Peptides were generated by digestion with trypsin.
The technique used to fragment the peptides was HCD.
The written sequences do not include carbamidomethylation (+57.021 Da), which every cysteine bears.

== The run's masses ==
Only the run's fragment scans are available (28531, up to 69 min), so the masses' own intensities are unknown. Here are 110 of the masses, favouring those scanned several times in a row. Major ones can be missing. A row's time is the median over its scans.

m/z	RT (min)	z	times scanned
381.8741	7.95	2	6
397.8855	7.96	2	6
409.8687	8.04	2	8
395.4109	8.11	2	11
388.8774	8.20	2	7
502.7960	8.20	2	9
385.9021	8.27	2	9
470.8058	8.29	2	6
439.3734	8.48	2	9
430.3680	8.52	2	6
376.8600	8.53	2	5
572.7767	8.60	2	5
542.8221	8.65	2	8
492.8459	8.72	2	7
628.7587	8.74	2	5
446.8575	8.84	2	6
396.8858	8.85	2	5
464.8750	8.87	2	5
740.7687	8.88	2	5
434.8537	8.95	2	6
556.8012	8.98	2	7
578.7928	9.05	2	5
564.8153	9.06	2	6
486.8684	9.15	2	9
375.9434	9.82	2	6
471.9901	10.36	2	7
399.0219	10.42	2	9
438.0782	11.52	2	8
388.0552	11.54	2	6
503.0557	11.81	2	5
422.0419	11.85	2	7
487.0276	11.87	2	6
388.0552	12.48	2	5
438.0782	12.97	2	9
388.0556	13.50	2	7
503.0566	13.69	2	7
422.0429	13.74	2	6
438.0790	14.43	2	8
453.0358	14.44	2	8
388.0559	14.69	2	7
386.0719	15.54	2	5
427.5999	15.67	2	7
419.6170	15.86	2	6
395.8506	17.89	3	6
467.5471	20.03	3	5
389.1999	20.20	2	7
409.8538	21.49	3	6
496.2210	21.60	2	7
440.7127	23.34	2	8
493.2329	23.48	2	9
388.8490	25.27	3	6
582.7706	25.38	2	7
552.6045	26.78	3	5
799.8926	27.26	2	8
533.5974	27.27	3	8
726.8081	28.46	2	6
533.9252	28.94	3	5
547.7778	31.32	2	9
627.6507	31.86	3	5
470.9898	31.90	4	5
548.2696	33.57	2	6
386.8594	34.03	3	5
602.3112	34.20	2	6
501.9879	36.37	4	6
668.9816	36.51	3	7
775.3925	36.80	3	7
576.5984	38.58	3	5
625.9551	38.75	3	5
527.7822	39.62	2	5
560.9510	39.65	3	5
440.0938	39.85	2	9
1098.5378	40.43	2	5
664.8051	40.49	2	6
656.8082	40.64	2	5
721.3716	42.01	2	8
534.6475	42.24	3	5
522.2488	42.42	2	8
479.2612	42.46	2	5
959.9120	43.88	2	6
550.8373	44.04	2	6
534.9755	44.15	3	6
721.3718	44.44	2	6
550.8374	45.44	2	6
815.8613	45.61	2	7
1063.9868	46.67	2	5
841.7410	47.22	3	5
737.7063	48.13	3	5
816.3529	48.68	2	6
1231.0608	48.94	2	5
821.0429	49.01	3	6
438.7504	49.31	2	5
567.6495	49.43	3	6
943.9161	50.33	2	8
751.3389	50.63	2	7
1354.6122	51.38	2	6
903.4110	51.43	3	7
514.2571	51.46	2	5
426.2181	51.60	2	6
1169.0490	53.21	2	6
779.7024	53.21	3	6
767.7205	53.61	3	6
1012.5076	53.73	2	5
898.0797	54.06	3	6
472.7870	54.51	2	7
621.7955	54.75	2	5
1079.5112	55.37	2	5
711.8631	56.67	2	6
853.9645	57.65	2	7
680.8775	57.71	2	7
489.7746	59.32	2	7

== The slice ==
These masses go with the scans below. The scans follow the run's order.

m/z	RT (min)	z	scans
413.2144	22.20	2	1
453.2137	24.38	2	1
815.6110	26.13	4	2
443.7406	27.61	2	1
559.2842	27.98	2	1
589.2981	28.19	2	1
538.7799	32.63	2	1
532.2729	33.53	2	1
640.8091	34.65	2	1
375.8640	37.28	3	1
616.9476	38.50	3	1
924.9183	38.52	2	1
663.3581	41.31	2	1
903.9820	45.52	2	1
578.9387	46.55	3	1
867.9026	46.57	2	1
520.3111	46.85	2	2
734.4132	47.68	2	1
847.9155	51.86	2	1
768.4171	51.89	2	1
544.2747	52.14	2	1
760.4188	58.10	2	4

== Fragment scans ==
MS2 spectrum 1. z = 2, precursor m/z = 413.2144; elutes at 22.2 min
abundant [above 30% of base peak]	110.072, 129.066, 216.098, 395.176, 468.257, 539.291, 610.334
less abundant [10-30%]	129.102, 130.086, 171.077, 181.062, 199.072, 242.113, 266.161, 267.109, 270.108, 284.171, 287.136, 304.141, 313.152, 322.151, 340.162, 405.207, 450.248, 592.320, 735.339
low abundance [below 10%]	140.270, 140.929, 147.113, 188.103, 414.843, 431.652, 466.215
Shortlist:
1. TNAAPSHK, 0.99
Ion assignments:
- Imm-H, 110.07
- y1-H2O, 129.10
- y1-NH3, 130.09
- y1, 147.11
- a2, 188.10
- b2-NH3, 199.07
- b2, 216.10
- y2-H2O, 266.16
- b3-NH3, 270.11
- y2, 284.17
- b3, 287.14
- PSH-H2O internal, 304.14
- PSH internal, 322.15
- b7²⁺, 340.16
- y4-H2O, 450.25
- y4, 468.26
- y5, 539.29
- y6-H2O, 592.32
- y6, 610.33

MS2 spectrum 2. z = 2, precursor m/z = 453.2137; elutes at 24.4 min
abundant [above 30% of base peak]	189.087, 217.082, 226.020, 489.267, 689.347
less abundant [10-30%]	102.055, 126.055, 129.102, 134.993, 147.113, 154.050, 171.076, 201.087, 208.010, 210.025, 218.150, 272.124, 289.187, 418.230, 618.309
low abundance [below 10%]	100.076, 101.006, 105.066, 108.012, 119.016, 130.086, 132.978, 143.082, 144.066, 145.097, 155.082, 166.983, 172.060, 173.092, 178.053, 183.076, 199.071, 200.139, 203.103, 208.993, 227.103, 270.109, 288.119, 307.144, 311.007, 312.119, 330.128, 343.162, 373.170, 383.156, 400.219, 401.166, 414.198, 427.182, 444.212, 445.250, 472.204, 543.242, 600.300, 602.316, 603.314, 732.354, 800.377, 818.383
Shortlist:
1. SEAEAEAAK, 0.99
Ion assignments:
- Imm-E, 102.06
- y1-H2O, 129.10
- y1-NH3, 130.09
- AA internal, 143.08
- y1, 147.11
- EA-CO internal, 173.09
- EA-H2O internal, 183.08
- a2, 189.09
- b2-H2O, 199.07
- y2-H2O, 200.14
- EA internal, 201.09
- b2, 217.08
- y2, 218.15
- b3-H2O, 270.11
- AEA internal, 272.12
- b3, 288.12
- y3, 289.19
- EAE-H2O internal, 312.12
- EAE internal, 330.13
- AEAA internal, 343.16
- y4-H2O, 400.22
- EAEA internal, 401.17
- y4, 418.23
- p-H2O²⁺, 444.21
- y5, 489.27
- y6-H2O, 600.30
- y6, 618.31
- y7, 689.35
- y8-H2O, 800.38
- y8, 818.38

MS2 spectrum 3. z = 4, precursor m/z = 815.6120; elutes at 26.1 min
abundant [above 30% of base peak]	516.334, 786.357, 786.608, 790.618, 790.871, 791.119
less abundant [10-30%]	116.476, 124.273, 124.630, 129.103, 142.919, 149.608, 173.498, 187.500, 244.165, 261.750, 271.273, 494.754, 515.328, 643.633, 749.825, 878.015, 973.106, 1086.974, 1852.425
Shortlist: no peptide assigned

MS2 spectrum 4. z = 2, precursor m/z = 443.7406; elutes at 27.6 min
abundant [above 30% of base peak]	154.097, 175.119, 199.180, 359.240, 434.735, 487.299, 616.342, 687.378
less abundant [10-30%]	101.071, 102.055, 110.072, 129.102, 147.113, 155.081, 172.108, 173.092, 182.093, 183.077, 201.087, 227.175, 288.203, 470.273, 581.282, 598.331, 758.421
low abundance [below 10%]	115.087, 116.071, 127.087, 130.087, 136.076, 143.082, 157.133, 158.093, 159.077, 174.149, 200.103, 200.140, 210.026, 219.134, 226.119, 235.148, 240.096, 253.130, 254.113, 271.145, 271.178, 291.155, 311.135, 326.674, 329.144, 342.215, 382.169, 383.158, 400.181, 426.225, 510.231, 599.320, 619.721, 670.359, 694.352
Shortlist:
1. QAAEQALR, 0.99
Ion assignments:
- a1, 101.07
- Imm-E, 102.06
- AA-CO internal, 115.09
- AA internal, 143.08
- y1-NH3, 158.09
- a2, 172.11
- AE-CO internal, 173.09
- y1, 175.12
- b2-H2O, 182.09
- b2-NH3, 183.08
- b2, 200.10
- AE internal, 201.09
- b3-H2O, 253.13
- b3-NH3, 254.11
- y2-NH3, 271.18
- y2, 288.20
- AEQ-H2O internal, 311.14
- AEQ internal, 329.14
- y3-NH3, 342.22
- y3, 359.24
- b4-H2O, 382.17
- b4-NH3, 383.16
- b4, 400.18
- p-H2O²⁺, 434.74
- y4-NH3, 470.27
- y4, 487.30
- b5-H2O, 510.23
- y5-H2O, 598.33
- y5-NH3, 599.32
- y5, 616.34
- y6, 687.38
- b7-H2O, 694.35
- y7, 758.42

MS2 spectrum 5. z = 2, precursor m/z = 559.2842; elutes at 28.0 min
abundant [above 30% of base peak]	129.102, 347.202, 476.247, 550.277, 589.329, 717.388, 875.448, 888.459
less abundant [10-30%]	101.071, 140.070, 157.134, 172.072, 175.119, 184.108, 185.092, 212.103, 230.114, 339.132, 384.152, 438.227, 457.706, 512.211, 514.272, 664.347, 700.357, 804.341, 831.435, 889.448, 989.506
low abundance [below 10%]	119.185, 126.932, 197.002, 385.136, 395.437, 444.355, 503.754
Shortlist:
1. QTGNQIETAR, 0.85
Ion assignments:
- a1, 101.07
- GN internal, 172.07
- y1, 175.12
- b2-H2O, 212.10
- b2, 230.11
- y3, 347.20
- b4-NH3, 384.15
- y4, 476.25
- b5-NH3, 512.21
- p-H2O²⁺, 550.28
- y5, 589.33
- y6-NH3, 700.36
- y6, 717.39
- y7, 831.44
- y8, 888.46
- y9, 989.51

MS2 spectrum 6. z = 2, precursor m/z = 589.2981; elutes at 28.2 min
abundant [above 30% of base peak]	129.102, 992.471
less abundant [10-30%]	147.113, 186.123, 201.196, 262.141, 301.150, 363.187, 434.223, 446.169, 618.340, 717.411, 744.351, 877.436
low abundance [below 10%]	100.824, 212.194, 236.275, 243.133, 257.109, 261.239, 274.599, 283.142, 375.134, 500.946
Shortlist:
1. GKDCVAIATDK, 0.99
Ion assignments:
- y1-H2O, 129.10
- y1, 147.11
- b2, 186.12
- y2, 262.14
- b3-H2O, 283.14
- b3, 301.15
- y3, 363.19
- DCV internal, 375.13
- y4, 434.22
- DCVA internal, 446.17
- y6, 618.34
- y7, 717.41
- y8, 877.44
- y9, 992.47

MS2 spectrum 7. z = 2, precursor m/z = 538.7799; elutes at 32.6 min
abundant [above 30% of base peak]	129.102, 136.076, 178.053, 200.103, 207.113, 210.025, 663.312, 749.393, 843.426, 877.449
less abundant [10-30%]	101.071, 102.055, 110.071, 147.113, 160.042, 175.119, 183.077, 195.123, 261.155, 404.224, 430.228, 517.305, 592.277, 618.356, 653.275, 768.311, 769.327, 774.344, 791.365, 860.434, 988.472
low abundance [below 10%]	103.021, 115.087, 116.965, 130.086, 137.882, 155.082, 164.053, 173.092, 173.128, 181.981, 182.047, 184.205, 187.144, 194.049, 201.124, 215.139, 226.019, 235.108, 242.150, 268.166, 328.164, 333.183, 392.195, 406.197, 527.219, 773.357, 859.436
Shortlist:
1. AQQMTLAASR, 0.99
Ion assignments:
- Imm-Q, 101.07
- y1, 175.12
- b2-NH3, 183.08
- b2, 200.10
- b3, 328.16
- y3, 333.18
- y4, 404.22
- y8-H2O²⁺, 430.23
- y5, 517.31
- y6, 618.36
- y7, 749.39
- y8-H2O, 859.44
- y8-NH3, 860.43
- y8, 877.45
- y9-NH3, 988.47

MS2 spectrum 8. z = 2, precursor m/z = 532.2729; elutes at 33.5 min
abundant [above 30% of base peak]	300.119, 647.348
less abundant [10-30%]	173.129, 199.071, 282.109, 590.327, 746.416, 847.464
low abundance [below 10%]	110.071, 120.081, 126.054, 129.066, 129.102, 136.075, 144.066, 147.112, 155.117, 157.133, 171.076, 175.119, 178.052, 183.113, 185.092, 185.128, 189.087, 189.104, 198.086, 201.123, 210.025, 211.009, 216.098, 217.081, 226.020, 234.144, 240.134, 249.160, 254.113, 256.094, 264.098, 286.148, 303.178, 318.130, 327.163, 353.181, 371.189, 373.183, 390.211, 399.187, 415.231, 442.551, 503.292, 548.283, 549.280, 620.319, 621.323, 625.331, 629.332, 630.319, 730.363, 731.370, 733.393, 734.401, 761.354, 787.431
Shortlist:
1. DTTVGSLSQR, 0.99
Ion assignments:
- TV-CO internal, 173.13
- y1, 175.12
- TV-H2O internal, 183.11
- a2, 189.09
- SQ-H2O internal, 198.09
- b2-H2O, 199.07
- TV internal, 201.12
- SQ internal, 216.10
- b2, 217.08
- y2-NH3, 286.15
- b3-H2O, 300.12
- y2, 303.18
- b3, 318.13
- y3-NH3, 373.18
- y3, 390.21
- b4-H2O, 399.19
- y8-H2O²⁺, 415.23
- y4, 503.29
- y5, 590.33
- y6-H2O, 629.33
- y6-NH3, 630.32
- y6, 647.35
- y7, 746.42
- y8, 847.46

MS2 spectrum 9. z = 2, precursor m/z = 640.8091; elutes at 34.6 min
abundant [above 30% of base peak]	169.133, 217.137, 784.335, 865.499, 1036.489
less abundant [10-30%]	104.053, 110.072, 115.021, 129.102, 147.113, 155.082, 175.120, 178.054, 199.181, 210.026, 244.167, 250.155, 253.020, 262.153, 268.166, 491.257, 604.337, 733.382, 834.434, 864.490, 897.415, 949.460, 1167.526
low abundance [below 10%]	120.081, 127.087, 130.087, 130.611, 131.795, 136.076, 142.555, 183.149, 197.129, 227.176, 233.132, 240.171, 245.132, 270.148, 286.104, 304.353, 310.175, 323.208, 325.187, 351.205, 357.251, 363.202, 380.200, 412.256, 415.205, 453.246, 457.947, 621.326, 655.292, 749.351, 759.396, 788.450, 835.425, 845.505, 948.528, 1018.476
Shortlist:
1. IMSDTEIQTSR, 0.99
Ion assignments:
- Imm-M, 104.05
- y1, 175.12
- a2, 217.14
- b2, 245.13
- y2, 262.15
- y3, 363.20
- y4, 491.26
- y5, 604.34
- y6, 733.38
- y7, 834.43
- y8, 949.46
- y9-H2O, 1018.48
- y9, 1036.49
- y10, 1167.53

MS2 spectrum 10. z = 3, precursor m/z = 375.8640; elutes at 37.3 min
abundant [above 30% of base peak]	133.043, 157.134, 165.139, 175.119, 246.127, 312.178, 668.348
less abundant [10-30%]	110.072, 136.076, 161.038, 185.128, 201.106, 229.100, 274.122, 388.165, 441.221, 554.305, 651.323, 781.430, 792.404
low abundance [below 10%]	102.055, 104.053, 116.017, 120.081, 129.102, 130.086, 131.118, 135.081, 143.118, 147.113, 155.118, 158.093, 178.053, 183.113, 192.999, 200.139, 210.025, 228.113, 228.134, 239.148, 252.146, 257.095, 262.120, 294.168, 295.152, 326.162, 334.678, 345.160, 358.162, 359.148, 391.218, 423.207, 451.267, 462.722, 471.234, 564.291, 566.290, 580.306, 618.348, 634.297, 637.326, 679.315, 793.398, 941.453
Shortlist:
1. ALCINLEHR, 0.90
Ion assignments:
- Imm-E, 102.06
- Imm-H, 110.07
- Imm-C(cam), 133.04
- a2, 157.13
- y1-NH3, 158.09
- y1, 175.12
- b2, 185.13
- IN-CO internal, 200.14
- IN internal, 228.13
- LC-CO internal, 246.13
- LC internal, 274.12
- y2-H2O, 294.17
- y2-NH3, 295.15
- y2, 312.18
- y5-NH3²⁺, 326.16
- y5²⁺, 334.68
- b3, 345.16
- CIN internal, 388.17
- y6²⁺, 391.22
- y3-H2O, 423.21
- y3, 441.22
- y7-NH3²⁺, 462.72
- y7²⁺, 471.23
- y4, 554.31
- y5-NH3, 651.32
- y5, 668.35
- y6, 781.43

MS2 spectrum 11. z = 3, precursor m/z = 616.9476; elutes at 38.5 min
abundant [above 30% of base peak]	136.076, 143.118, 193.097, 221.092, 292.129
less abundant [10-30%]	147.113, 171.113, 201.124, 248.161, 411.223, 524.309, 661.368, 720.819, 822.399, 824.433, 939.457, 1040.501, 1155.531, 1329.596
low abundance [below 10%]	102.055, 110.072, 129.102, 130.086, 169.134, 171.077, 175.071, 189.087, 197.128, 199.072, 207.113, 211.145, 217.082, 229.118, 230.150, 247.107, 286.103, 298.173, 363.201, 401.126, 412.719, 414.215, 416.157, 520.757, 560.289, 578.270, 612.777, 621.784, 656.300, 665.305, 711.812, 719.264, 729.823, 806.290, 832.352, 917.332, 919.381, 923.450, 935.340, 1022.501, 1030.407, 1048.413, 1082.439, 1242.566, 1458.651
Shortlist:
1. GYAVESSDTDYHIYTK, 0.99
Ion assignments:
- Imm-E, 102.06
- Imm-H, 110.07
- y1-H2O, 129.10
- y1-NH3, 130.09
- Imm-Y, 136.08
- AV-CO internal, 143.12
- y1, 147.11
- AV internal, 171.11
- SS internal, 175.07
- ES-CO internal, 189.09
- a2, 193.10
- ES-H2O internal, 199.07
- VE-CO internal, 201.12
- ES internal, 217.08
- b2, 221.09
- VE internal, 229.12
- y2-H2O, 230.15
- y2, 248.16
- b3, 292.13
- y3, 411.22
- y6²⁺, 412.72
- YHI internal, 414.22
- DYH internal, 416.16
- y8²⁺, 520.76
- y4, 524.31
- y9²⁺, 578.27
- y10-H2O²⁺, 612.78
- y10²⁺, 621.78
- y11-H2O²⁺, 656.30
- y5, 661.37
- y11²⁺, 665.31
- y12-H2O²⁺, 720.82
- y12²⁺, 729.82
- y6, 824.43
- y7, 939.46
- y8-H2O, 1022.50
- y8, 1040.50
- y9, 1155.53
- y10, 1242.57
- y11, 1329.60
- y12, 1458.65

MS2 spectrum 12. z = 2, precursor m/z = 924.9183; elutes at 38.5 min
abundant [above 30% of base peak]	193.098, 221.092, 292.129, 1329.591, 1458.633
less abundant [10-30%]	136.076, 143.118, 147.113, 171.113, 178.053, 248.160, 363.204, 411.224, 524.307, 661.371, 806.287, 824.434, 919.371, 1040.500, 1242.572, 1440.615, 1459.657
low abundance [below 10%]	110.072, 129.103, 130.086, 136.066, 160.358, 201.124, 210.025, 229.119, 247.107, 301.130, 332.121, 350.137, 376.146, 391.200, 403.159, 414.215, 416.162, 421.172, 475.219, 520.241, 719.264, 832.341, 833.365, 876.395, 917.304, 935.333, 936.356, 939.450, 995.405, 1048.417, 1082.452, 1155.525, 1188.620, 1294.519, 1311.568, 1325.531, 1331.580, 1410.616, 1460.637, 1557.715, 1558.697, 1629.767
Same neutral mass as scan 11, in a different charge state and at about the same time. Shared peaks include scan 11's y5, y6, y7, y8, y9, y10, y11 and y12.
Shortlist:
1. GYAVESSDTDYHIYTK, 0.99
Ion assignments:
- Imm-H, 110.07
- y1-H2O, 129.10
- y1-NH3, 130.09
- Imm-Y, 136.08
- AV-CO internal, 143.12
- y1, 147.11
- AV internal, 171.11
- a2, 193.10
- VE-CO internal, 201.12
- b2, 221.09
- VE internal, 229.12
- y2, 248.16
- b3, 292.13
- YH internal, 301.13
- a4, 363.20
- b4, 391.20
- y3, 411.22
- YHI internal, 414.22
- b5, 520.24
- y4, 524.31
- y5, 661.37
- y6, 824.43
- y7, 939.45
- y8, 1040.50
- y9, 1155.53
- y10, 1242.57
- y11-H2O, 1311.57
- b12, 1325.53
- y11, 1329.59
- y12-H2O, 1440.62
- y12, 1458.63
- y13, 1557.72

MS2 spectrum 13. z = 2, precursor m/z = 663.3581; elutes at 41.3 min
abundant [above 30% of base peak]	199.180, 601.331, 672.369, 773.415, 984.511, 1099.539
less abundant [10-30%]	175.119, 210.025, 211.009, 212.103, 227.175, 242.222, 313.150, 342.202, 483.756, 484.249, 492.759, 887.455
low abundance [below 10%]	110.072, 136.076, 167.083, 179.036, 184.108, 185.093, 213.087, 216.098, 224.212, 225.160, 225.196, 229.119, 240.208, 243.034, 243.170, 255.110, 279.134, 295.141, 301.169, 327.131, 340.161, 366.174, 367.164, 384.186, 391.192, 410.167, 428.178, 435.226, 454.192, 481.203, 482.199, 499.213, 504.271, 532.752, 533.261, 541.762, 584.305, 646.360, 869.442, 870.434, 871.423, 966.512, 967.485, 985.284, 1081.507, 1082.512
Shortlist:
1. LIDPNTAPLSER, 0.99
Ion assignments:
- y1, 175.12
- PN-CO internal, 184.11
- DP-CO internal, 185.09
- a2, 199.18
- PN internal, 212.10
- DP internal, 213.09
- NT internal, 216.10
- b2, 227.18
- ID internal, 229.12
- PNT-H2O internal, 295.14
- PNT internal, 313.15
- DPN internal, 327.13
- b3, 342.20
- PNTA internal, 384.19
- y3, 391.19
- DPNT internal, 428.18
- y8-H2O²⁺, 435.23
- y9-H2O²⁺, 483.76
- y9-NH3²⁺, 484.25
- y9²⁺, 492.76
- y10-NH3²⁺, 541.76
- y5-NH3, 584.31
- y5, 601.33
- y6, 672.37
- y7, 773.42
- y8-H2O, 869.44
- y8-NH3, 870.43
- y8, 887.46
- y9-NH3, 967.49
- y9, 984.51
- y10-NH3, 1082.51
- y10, 1099.54

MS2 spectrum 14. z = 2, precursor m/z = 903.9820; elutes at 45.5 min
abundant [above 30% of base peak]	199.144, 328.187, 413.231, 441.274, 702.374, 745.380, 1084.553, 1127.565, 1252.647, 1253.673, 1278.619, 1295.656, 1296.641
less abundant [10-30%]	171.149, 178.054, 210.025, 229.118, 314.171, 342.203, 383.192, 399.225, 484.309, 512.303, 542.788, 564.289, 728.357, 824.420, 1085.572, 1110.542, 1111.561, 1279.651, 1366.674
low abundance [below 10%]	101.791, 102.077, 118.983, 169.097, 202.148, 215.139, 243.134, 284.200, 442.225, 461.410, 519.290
Shortlist:
1. VVEIAPAPGLDPETR(cit)NK, 0.70
2. VVEIAPAPGLDPETRN(deam)K, 0.10
Positional isomers that this scan does not fully resolve.
Ion assignments for the first candidate:
- AP internal, 169.10
- a2, 171.15
- b2, 199.14
- EI-CO internal, 215.14
- VE internal, 229.12
- EI internal, 243.13
- EIA internal, 314.17
- b3, 328.19
- VEI internal, 342.20
- PGLD internal, 383.19
- b4, 441.27
- a5, 484.31
- b5, 512.30
- y4, 519.29
- y10²⁺, 564.29
- y6-NH3, 728.36
- y6, 745.38
- y10-NH3, 1110.54
- y10, 1127.57
- y12-NH3, 1278.62
- y12, 1295.66
- y13, 1366.67

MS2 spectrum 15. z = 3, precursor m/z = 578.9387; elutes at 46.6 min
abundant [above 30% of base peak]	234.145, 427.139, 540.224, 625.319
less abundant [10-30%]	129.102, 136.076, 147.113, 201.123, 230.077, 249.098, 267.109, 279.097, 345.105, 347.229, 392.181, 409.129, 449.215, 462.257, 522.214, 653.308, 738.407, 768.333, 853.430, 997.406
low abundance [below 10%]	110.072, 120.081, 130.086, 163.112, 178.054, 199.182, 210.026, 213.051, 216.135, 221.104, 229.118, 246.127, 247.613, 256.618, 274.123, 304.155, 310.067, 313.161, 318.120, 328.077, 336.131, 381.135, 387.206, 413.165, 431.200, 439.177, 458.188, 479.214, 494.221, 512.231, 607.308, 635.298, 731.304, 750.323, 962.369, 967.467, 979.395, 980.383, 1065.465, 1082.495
Shortlist:
1. EHCLIDNDIYDLSK, 0.99
Ion assignments:
- Imm-H, 110.07
- y1-H2O, 129.10
- y1-NH3, 130.09
- Imm-Y, 136.08
- y1, 147.11
- LS internal, 201.12
- y2-H2O, 216.14
- ID internal, 229.12
- DN internal, 230.08
- y2, 234.15
- CL-CO internal, 246.13
- b2-H2O, 249.10
- b2, 267.11
- CL internal, 274.12
- YD internal, 279.10
- y5-H2O²⁺, 304.16
- y5²⁺, 313.16
- DND internal, 345.11
- y3, 347.23
- CLI internal, 387.21
- DIY internal, 392.18
- b3-H2O, 409.13
- b3, 427.14
- IDND internal, 458.19
- y4, 462.26
- YDLS internal, 479.21
- a4, 512.23
- b4-H2O, 522.21
- b4, 540.22
- y5-H2O, 607.31
- y5, 625.32
- b5-H2O, 635.30
- b5, 653.31
- y6, 738.41
- b6-H2O, 750.32
- b6, 768.33
- y7, 853.43
- y8, 967.47
- b8-H2O, 979.40
- b8-NH3, 980.38
- b8, 997.41
- y9-NH3, 1065.47
- y9, 1082.50

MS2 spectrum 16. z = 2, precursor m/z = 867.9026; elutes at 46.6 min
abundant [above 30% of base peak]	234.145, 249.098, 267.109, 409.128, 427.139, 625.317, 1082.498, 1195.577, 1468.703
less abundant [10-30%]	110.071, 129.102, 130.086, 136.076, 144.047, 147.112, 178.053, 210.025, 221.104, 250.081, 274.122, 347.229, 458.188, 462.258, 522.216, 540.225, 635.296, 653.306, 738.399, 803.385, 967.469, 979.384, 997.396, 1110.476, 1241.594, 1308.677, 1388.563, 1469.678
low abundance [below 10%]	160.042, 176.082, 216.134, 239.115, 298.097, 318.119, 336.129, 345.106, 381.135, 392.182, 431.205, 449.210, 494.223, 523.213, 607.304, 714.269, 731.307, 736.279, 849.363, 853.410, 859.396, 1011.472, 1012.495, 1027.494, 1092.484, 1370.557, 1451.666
The same neutral mass as scan 15, at another charge and at about the same time. The peaks in common include that scan's y1, y2, y3, y4, y5, y6, y8 and y9.
Shortlist:
1. EHCLIDNDIYDLSK, 0.99
Ion assignments:
- Imm-H, 110.07
- y1-H2O, 129.10
- y1-NH3, 130.09
- Imm-Y, 136.08
- y1, 147.11
- y2-H2O, 216.13
- y2, 234.15
- a2, 239.12
- b2-H2O, 249.10
- b2, 267.11
- CL internal, 274.12
- HC internal, 298.10
- DND internal, 345.11
- y3, 347.23
- DIY internal, 392.18
- b3-H2O, 409.13
- b3, 427.14
- IDND internal, 458.19
- y4, 462.26
- b4-H2O, 522.22
- b4, 540.23
- y5-H2O, 607.30
- y5, 625.32
- b5-H2O, 635.30
- b5, 653.31
- y6, 738.40
- y13²⁺, 803.39
- p-NH3²⁺, 859.40
- y8, 967.47
- b8-H2O, 979.38
- b8, 997.40
- y9, 1082.50
- b9-H2O, 1092.48
- b9, 1110.48
- y10, 1195.58
- y11, 1308.68
- b11-H2O, 1370.56
- b11, 1388.56
- y12-NH3, 1451.67
- y12, 1468.70

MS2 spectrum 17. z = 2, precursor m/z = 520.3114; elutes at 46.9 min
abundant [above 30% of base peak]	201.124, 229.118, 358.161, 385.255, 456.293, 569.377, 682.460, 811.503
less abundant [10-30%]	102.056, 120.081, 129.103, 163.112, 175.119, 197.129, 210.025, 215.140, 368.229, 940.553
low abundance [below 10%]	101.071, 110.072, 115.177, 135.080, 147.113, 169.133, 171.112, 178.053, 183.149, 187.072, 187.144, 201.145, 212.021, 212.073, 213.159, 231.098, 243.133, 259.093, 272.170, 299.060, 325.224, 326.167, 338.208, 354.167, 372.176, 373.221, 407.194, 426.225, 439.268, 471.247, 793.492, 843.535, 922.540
Shortlist:
1. VEEILAPLR, 0.99
Ion assignments:
- Imm-E, 102.06
- y1, 175.12
- a2, 201.12
- EI-CO internal, 215.14
- b2, 229.12
- EE-CO internal, 231.10
- EI internal, 243.13
- EE internal, 259.09
- EEI-H2O internal, 354.17
- b3, 358.16
- y3-NH3, 368.23
- EEI internal, 372.18
- y3, 385.26
- y4-NH3, 439.27
- y4, 456.29
- b4, 471.25
- y5, 569.38
- y6, 682.46
- y7-H2O, 793.49
- y7, 811.50
- y8-H2O, 922.54
- y8, 940.55

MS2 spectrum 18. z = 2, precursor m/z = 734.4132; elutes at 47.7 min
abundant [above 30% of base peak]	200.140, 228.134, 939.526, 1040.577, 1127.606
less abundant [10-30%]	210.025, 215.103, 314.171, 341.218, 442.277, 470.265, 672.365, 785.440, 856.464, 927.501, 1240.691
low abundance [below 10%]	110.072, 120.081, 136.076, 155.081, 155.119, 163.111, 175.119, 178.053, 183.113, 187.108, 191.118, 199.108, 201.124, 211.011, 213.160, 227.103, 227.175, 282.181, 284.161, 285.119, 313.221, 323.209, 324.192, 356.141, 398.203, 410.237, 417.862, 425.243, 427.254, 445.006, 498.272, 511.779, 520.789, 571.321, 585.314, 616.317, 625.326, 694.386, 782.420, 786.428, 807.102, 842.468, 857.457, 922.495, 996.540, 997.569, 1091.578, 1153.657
Shortlist:
1. NLLSTPGITEPAVR, 0.99
Ion assignments:
- PG internal, 155.08
- y1, 175.12
- LS-H2O internal, 183.11
- TP internal, 199.11
- a2, 200.14
- LS internal, 201.12
- EP internal, 227.10
- LL internal, 227.18
- b2, 228.13
- a3, 313.22
- b3-H2O, 323.21
- b3-NH3, 324.19
- b3, 341.22
- b4-H2O, 410.24
- y4, 442.28
- y9²⁺, 470.27
- y10-H2O²⁺, 511.78
- y10²⁺, 520.79
- y5, 571.32
- y6, 672.37
- y8, 842.47
- y9-NH3, 922.50
- y9, 939.53
- y10, 1040.58
- y11, 1127.61
- y12, 1240.69

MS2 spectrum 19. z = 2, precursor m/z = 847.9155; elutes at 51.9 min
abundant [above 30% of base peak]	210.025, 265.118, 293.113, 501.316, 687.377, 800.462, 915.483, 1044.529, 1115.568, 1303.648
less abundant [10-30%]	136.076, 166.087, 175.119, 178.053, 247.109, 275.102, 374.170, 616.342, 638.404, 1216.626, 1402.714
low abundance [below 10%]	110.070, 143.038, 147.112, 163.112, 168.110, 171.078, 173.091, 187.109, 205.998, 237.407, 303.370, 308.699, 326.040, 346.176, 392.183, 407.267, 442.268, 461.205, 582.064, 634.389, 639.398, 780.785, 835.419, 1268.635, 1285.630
Shortlist:
1. EYVSTAEDIADQVVR, 0.99
Ion assignments:
- Imm-Y, 136.08
- TA internal, 173.09
- y1, 175.12
- VS internal, 187.11
- a2, 265.12
- b2-H2O, 275.10
- b2, 293.11
- b3-H2O, 374.17
- b3, 392.18
- b4-H2O, 461.21
- y4, 501.32
- y5, 616.34
- y6, 687.38
- y7, 800.46
- y8, 915.48
- y9, 1044.53
- y10, 1115.57
- y11, 1216.63
- y12-H2O, 1285.63
- y12, 1303.65
- y13, 1402.71

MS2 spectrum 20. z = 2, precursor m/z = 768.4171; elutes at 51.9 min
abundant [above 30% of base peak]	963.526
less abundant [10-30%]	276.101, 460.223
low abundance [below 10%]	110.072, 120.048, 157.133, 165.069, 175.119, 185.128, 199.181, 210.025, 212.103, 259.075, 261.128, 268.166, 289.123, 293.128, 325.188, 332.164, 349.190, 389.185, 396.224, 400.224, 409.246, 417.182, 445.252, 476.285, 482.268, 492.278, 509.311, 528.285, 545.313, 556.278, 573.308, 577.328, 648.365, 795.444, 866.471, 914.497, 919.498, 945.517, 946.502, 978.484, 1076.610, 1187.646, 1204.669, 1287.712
Shortlist:
1. ALM(ox)QLPAFATSITR, 0.99
Ion assignments:
- a2, 157.13
- y1, 175.12
- b2, 185.13
- LM(ox) internal, 261.13
- b3-CH4SO, 268.17
- M(ox)Q internal, 276.10
- b3, 332.16
- LM(ox)Q internal, 389.19
- b4-CH4SO, 396.22
- b4, 460.22
- y4, 476.29
- y9²⁺, 482.27
- b5-CH4SO, 509.31
- a5, 545.31
- b5-NH3, 556.28
- b5, 573.31
- y5, 577.33
- y6, 648.37
- y7, 795.44
- y8, 866.47
- y9-H2O, 945.52
- y9-NH3, 946.50
- y9, 963.53
- y10, 1076.61
- y11-NH3, 1187.65
- y11, 1204.67
- y12-CH4SO, 1287.71

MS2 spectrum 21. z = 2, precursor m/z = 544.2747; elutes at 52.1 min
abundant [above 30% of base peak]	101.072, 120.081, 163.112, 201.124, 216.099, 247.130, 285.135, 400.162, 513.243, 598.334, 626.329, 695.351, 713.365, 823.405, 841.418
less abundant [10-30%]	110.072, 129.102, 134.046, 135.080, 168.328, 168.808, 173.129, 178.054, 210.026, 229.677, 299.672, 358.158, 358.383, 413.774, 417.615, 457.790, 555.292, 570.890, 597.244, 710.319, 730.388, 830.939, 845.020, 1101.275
Shortlist:
1. FHDLLSQLD, 0.99
Ion assignments:
- Imm-Q, 101.07
- Imm-H, 110.07
- Imm-F, 120.08
- y1, 134.05
- LS-CO internal, 173.13
- LS internal, 201.12
- SQ internal, 216.10
- y2, 247.13
- b2, 285.14
- y3-NH3, 358.16
- b3, 400.16
- b4, 513.24
- a5, 598.33
- b5, 626.33
- b6-H2O, 695.35
- b6, 713.37
- b7-H2O, 823.41
- b7, 841.42

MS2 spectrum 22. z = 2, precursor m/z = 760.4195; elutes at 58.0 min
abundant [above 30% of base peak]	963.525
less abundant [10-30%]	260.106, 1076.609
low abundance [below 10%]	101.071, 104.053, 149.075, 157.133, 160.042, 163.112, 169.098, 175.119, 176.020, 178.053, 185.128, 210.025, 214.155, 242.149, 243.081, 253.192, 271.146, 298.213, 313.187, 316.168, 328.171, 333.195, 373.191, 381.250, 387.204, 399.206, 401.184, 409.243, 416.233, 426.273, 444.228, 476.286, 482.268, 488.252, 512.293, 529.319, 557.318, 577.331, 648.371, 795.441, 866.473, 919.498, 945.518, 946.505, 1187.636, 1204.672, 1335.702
Against scan 20, this peptide measures about 16.00 Da lighter. Shared peaks include that scan's y5, y6, y7, y8, y9, y9²⁺, y10 and y11. Moved by the same mass: that scan's b3 to 316.17, b4 to 444.23, b5 to 557.32.
Shortlist:
1. ALMQLPAFATSITR, 0.99
Ion assignments:
- Imm-Q, 101.07
- Imm-M, 104.05
- a2, 157.13
- PA internal, 169.10
- y1, 175.12
- b2, 185.13
- QL-CO internal, 214.16
- QL internal, 242.15
- MQ internal, 260.11
- b3, 316.17
- LMQ internal, 373.19
- PAFA internal, 387.20
- a4, 416.23
- b4, 444.23
- y4, 476.29
- y9²⁺, 482.27
- PAFAT internal, 488.25
- a5, 529.32
- b5, 557.32
- y5, 577.33
- y6, 648.37
- y7, 795.44
- y8, 866.47
- y9-H2O, 945.52
- y9-NH3, 946.51
- y9, 963.53
- y10, 1076.61
- y11-NH3, 1187.64
- y11, 1204.67
- y12, 1335.70

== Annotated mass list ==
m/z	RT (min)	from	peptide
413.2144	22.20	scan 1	TNAAPSHK
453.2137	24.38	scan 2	SEAEAEAAK
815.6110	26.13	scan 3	unknown
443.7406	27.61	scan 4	QAAEQALR
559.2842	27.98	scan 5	QTGNQIETAR
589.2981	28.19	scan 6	GKDCVAIATDK
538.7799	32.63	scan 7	AQQMTLAASR
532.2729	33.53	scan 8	DTTVGSLSQR
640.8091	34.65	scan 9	IMSDTEIQTSR
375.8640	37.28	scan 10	ALCINLEHR
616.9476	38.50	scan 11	GYAVESSDTDYHIYTK
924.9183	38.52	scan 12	GYAVESSDTDYHIYTK
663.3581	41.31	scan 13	LIDPNTAPLSER
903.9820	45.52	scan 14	VVEIAPAPGLDPETR(cit)NK (site uncertain)
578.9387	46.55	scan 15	EHCLIDNDIYDLSK
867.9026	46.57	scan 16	EHCLIDNDIYDLSK
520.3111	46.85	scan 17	VEEILAPLR
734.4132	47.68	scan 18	NLLSTPGITEPAVR
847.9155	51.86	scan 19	EYVSTAEDIADQVVR
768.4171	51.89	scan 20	ALM(ox)QLPAFATSITR
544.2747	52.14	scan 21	FHDLLSQLD
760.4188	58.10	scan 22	ALMQLPAFATSITR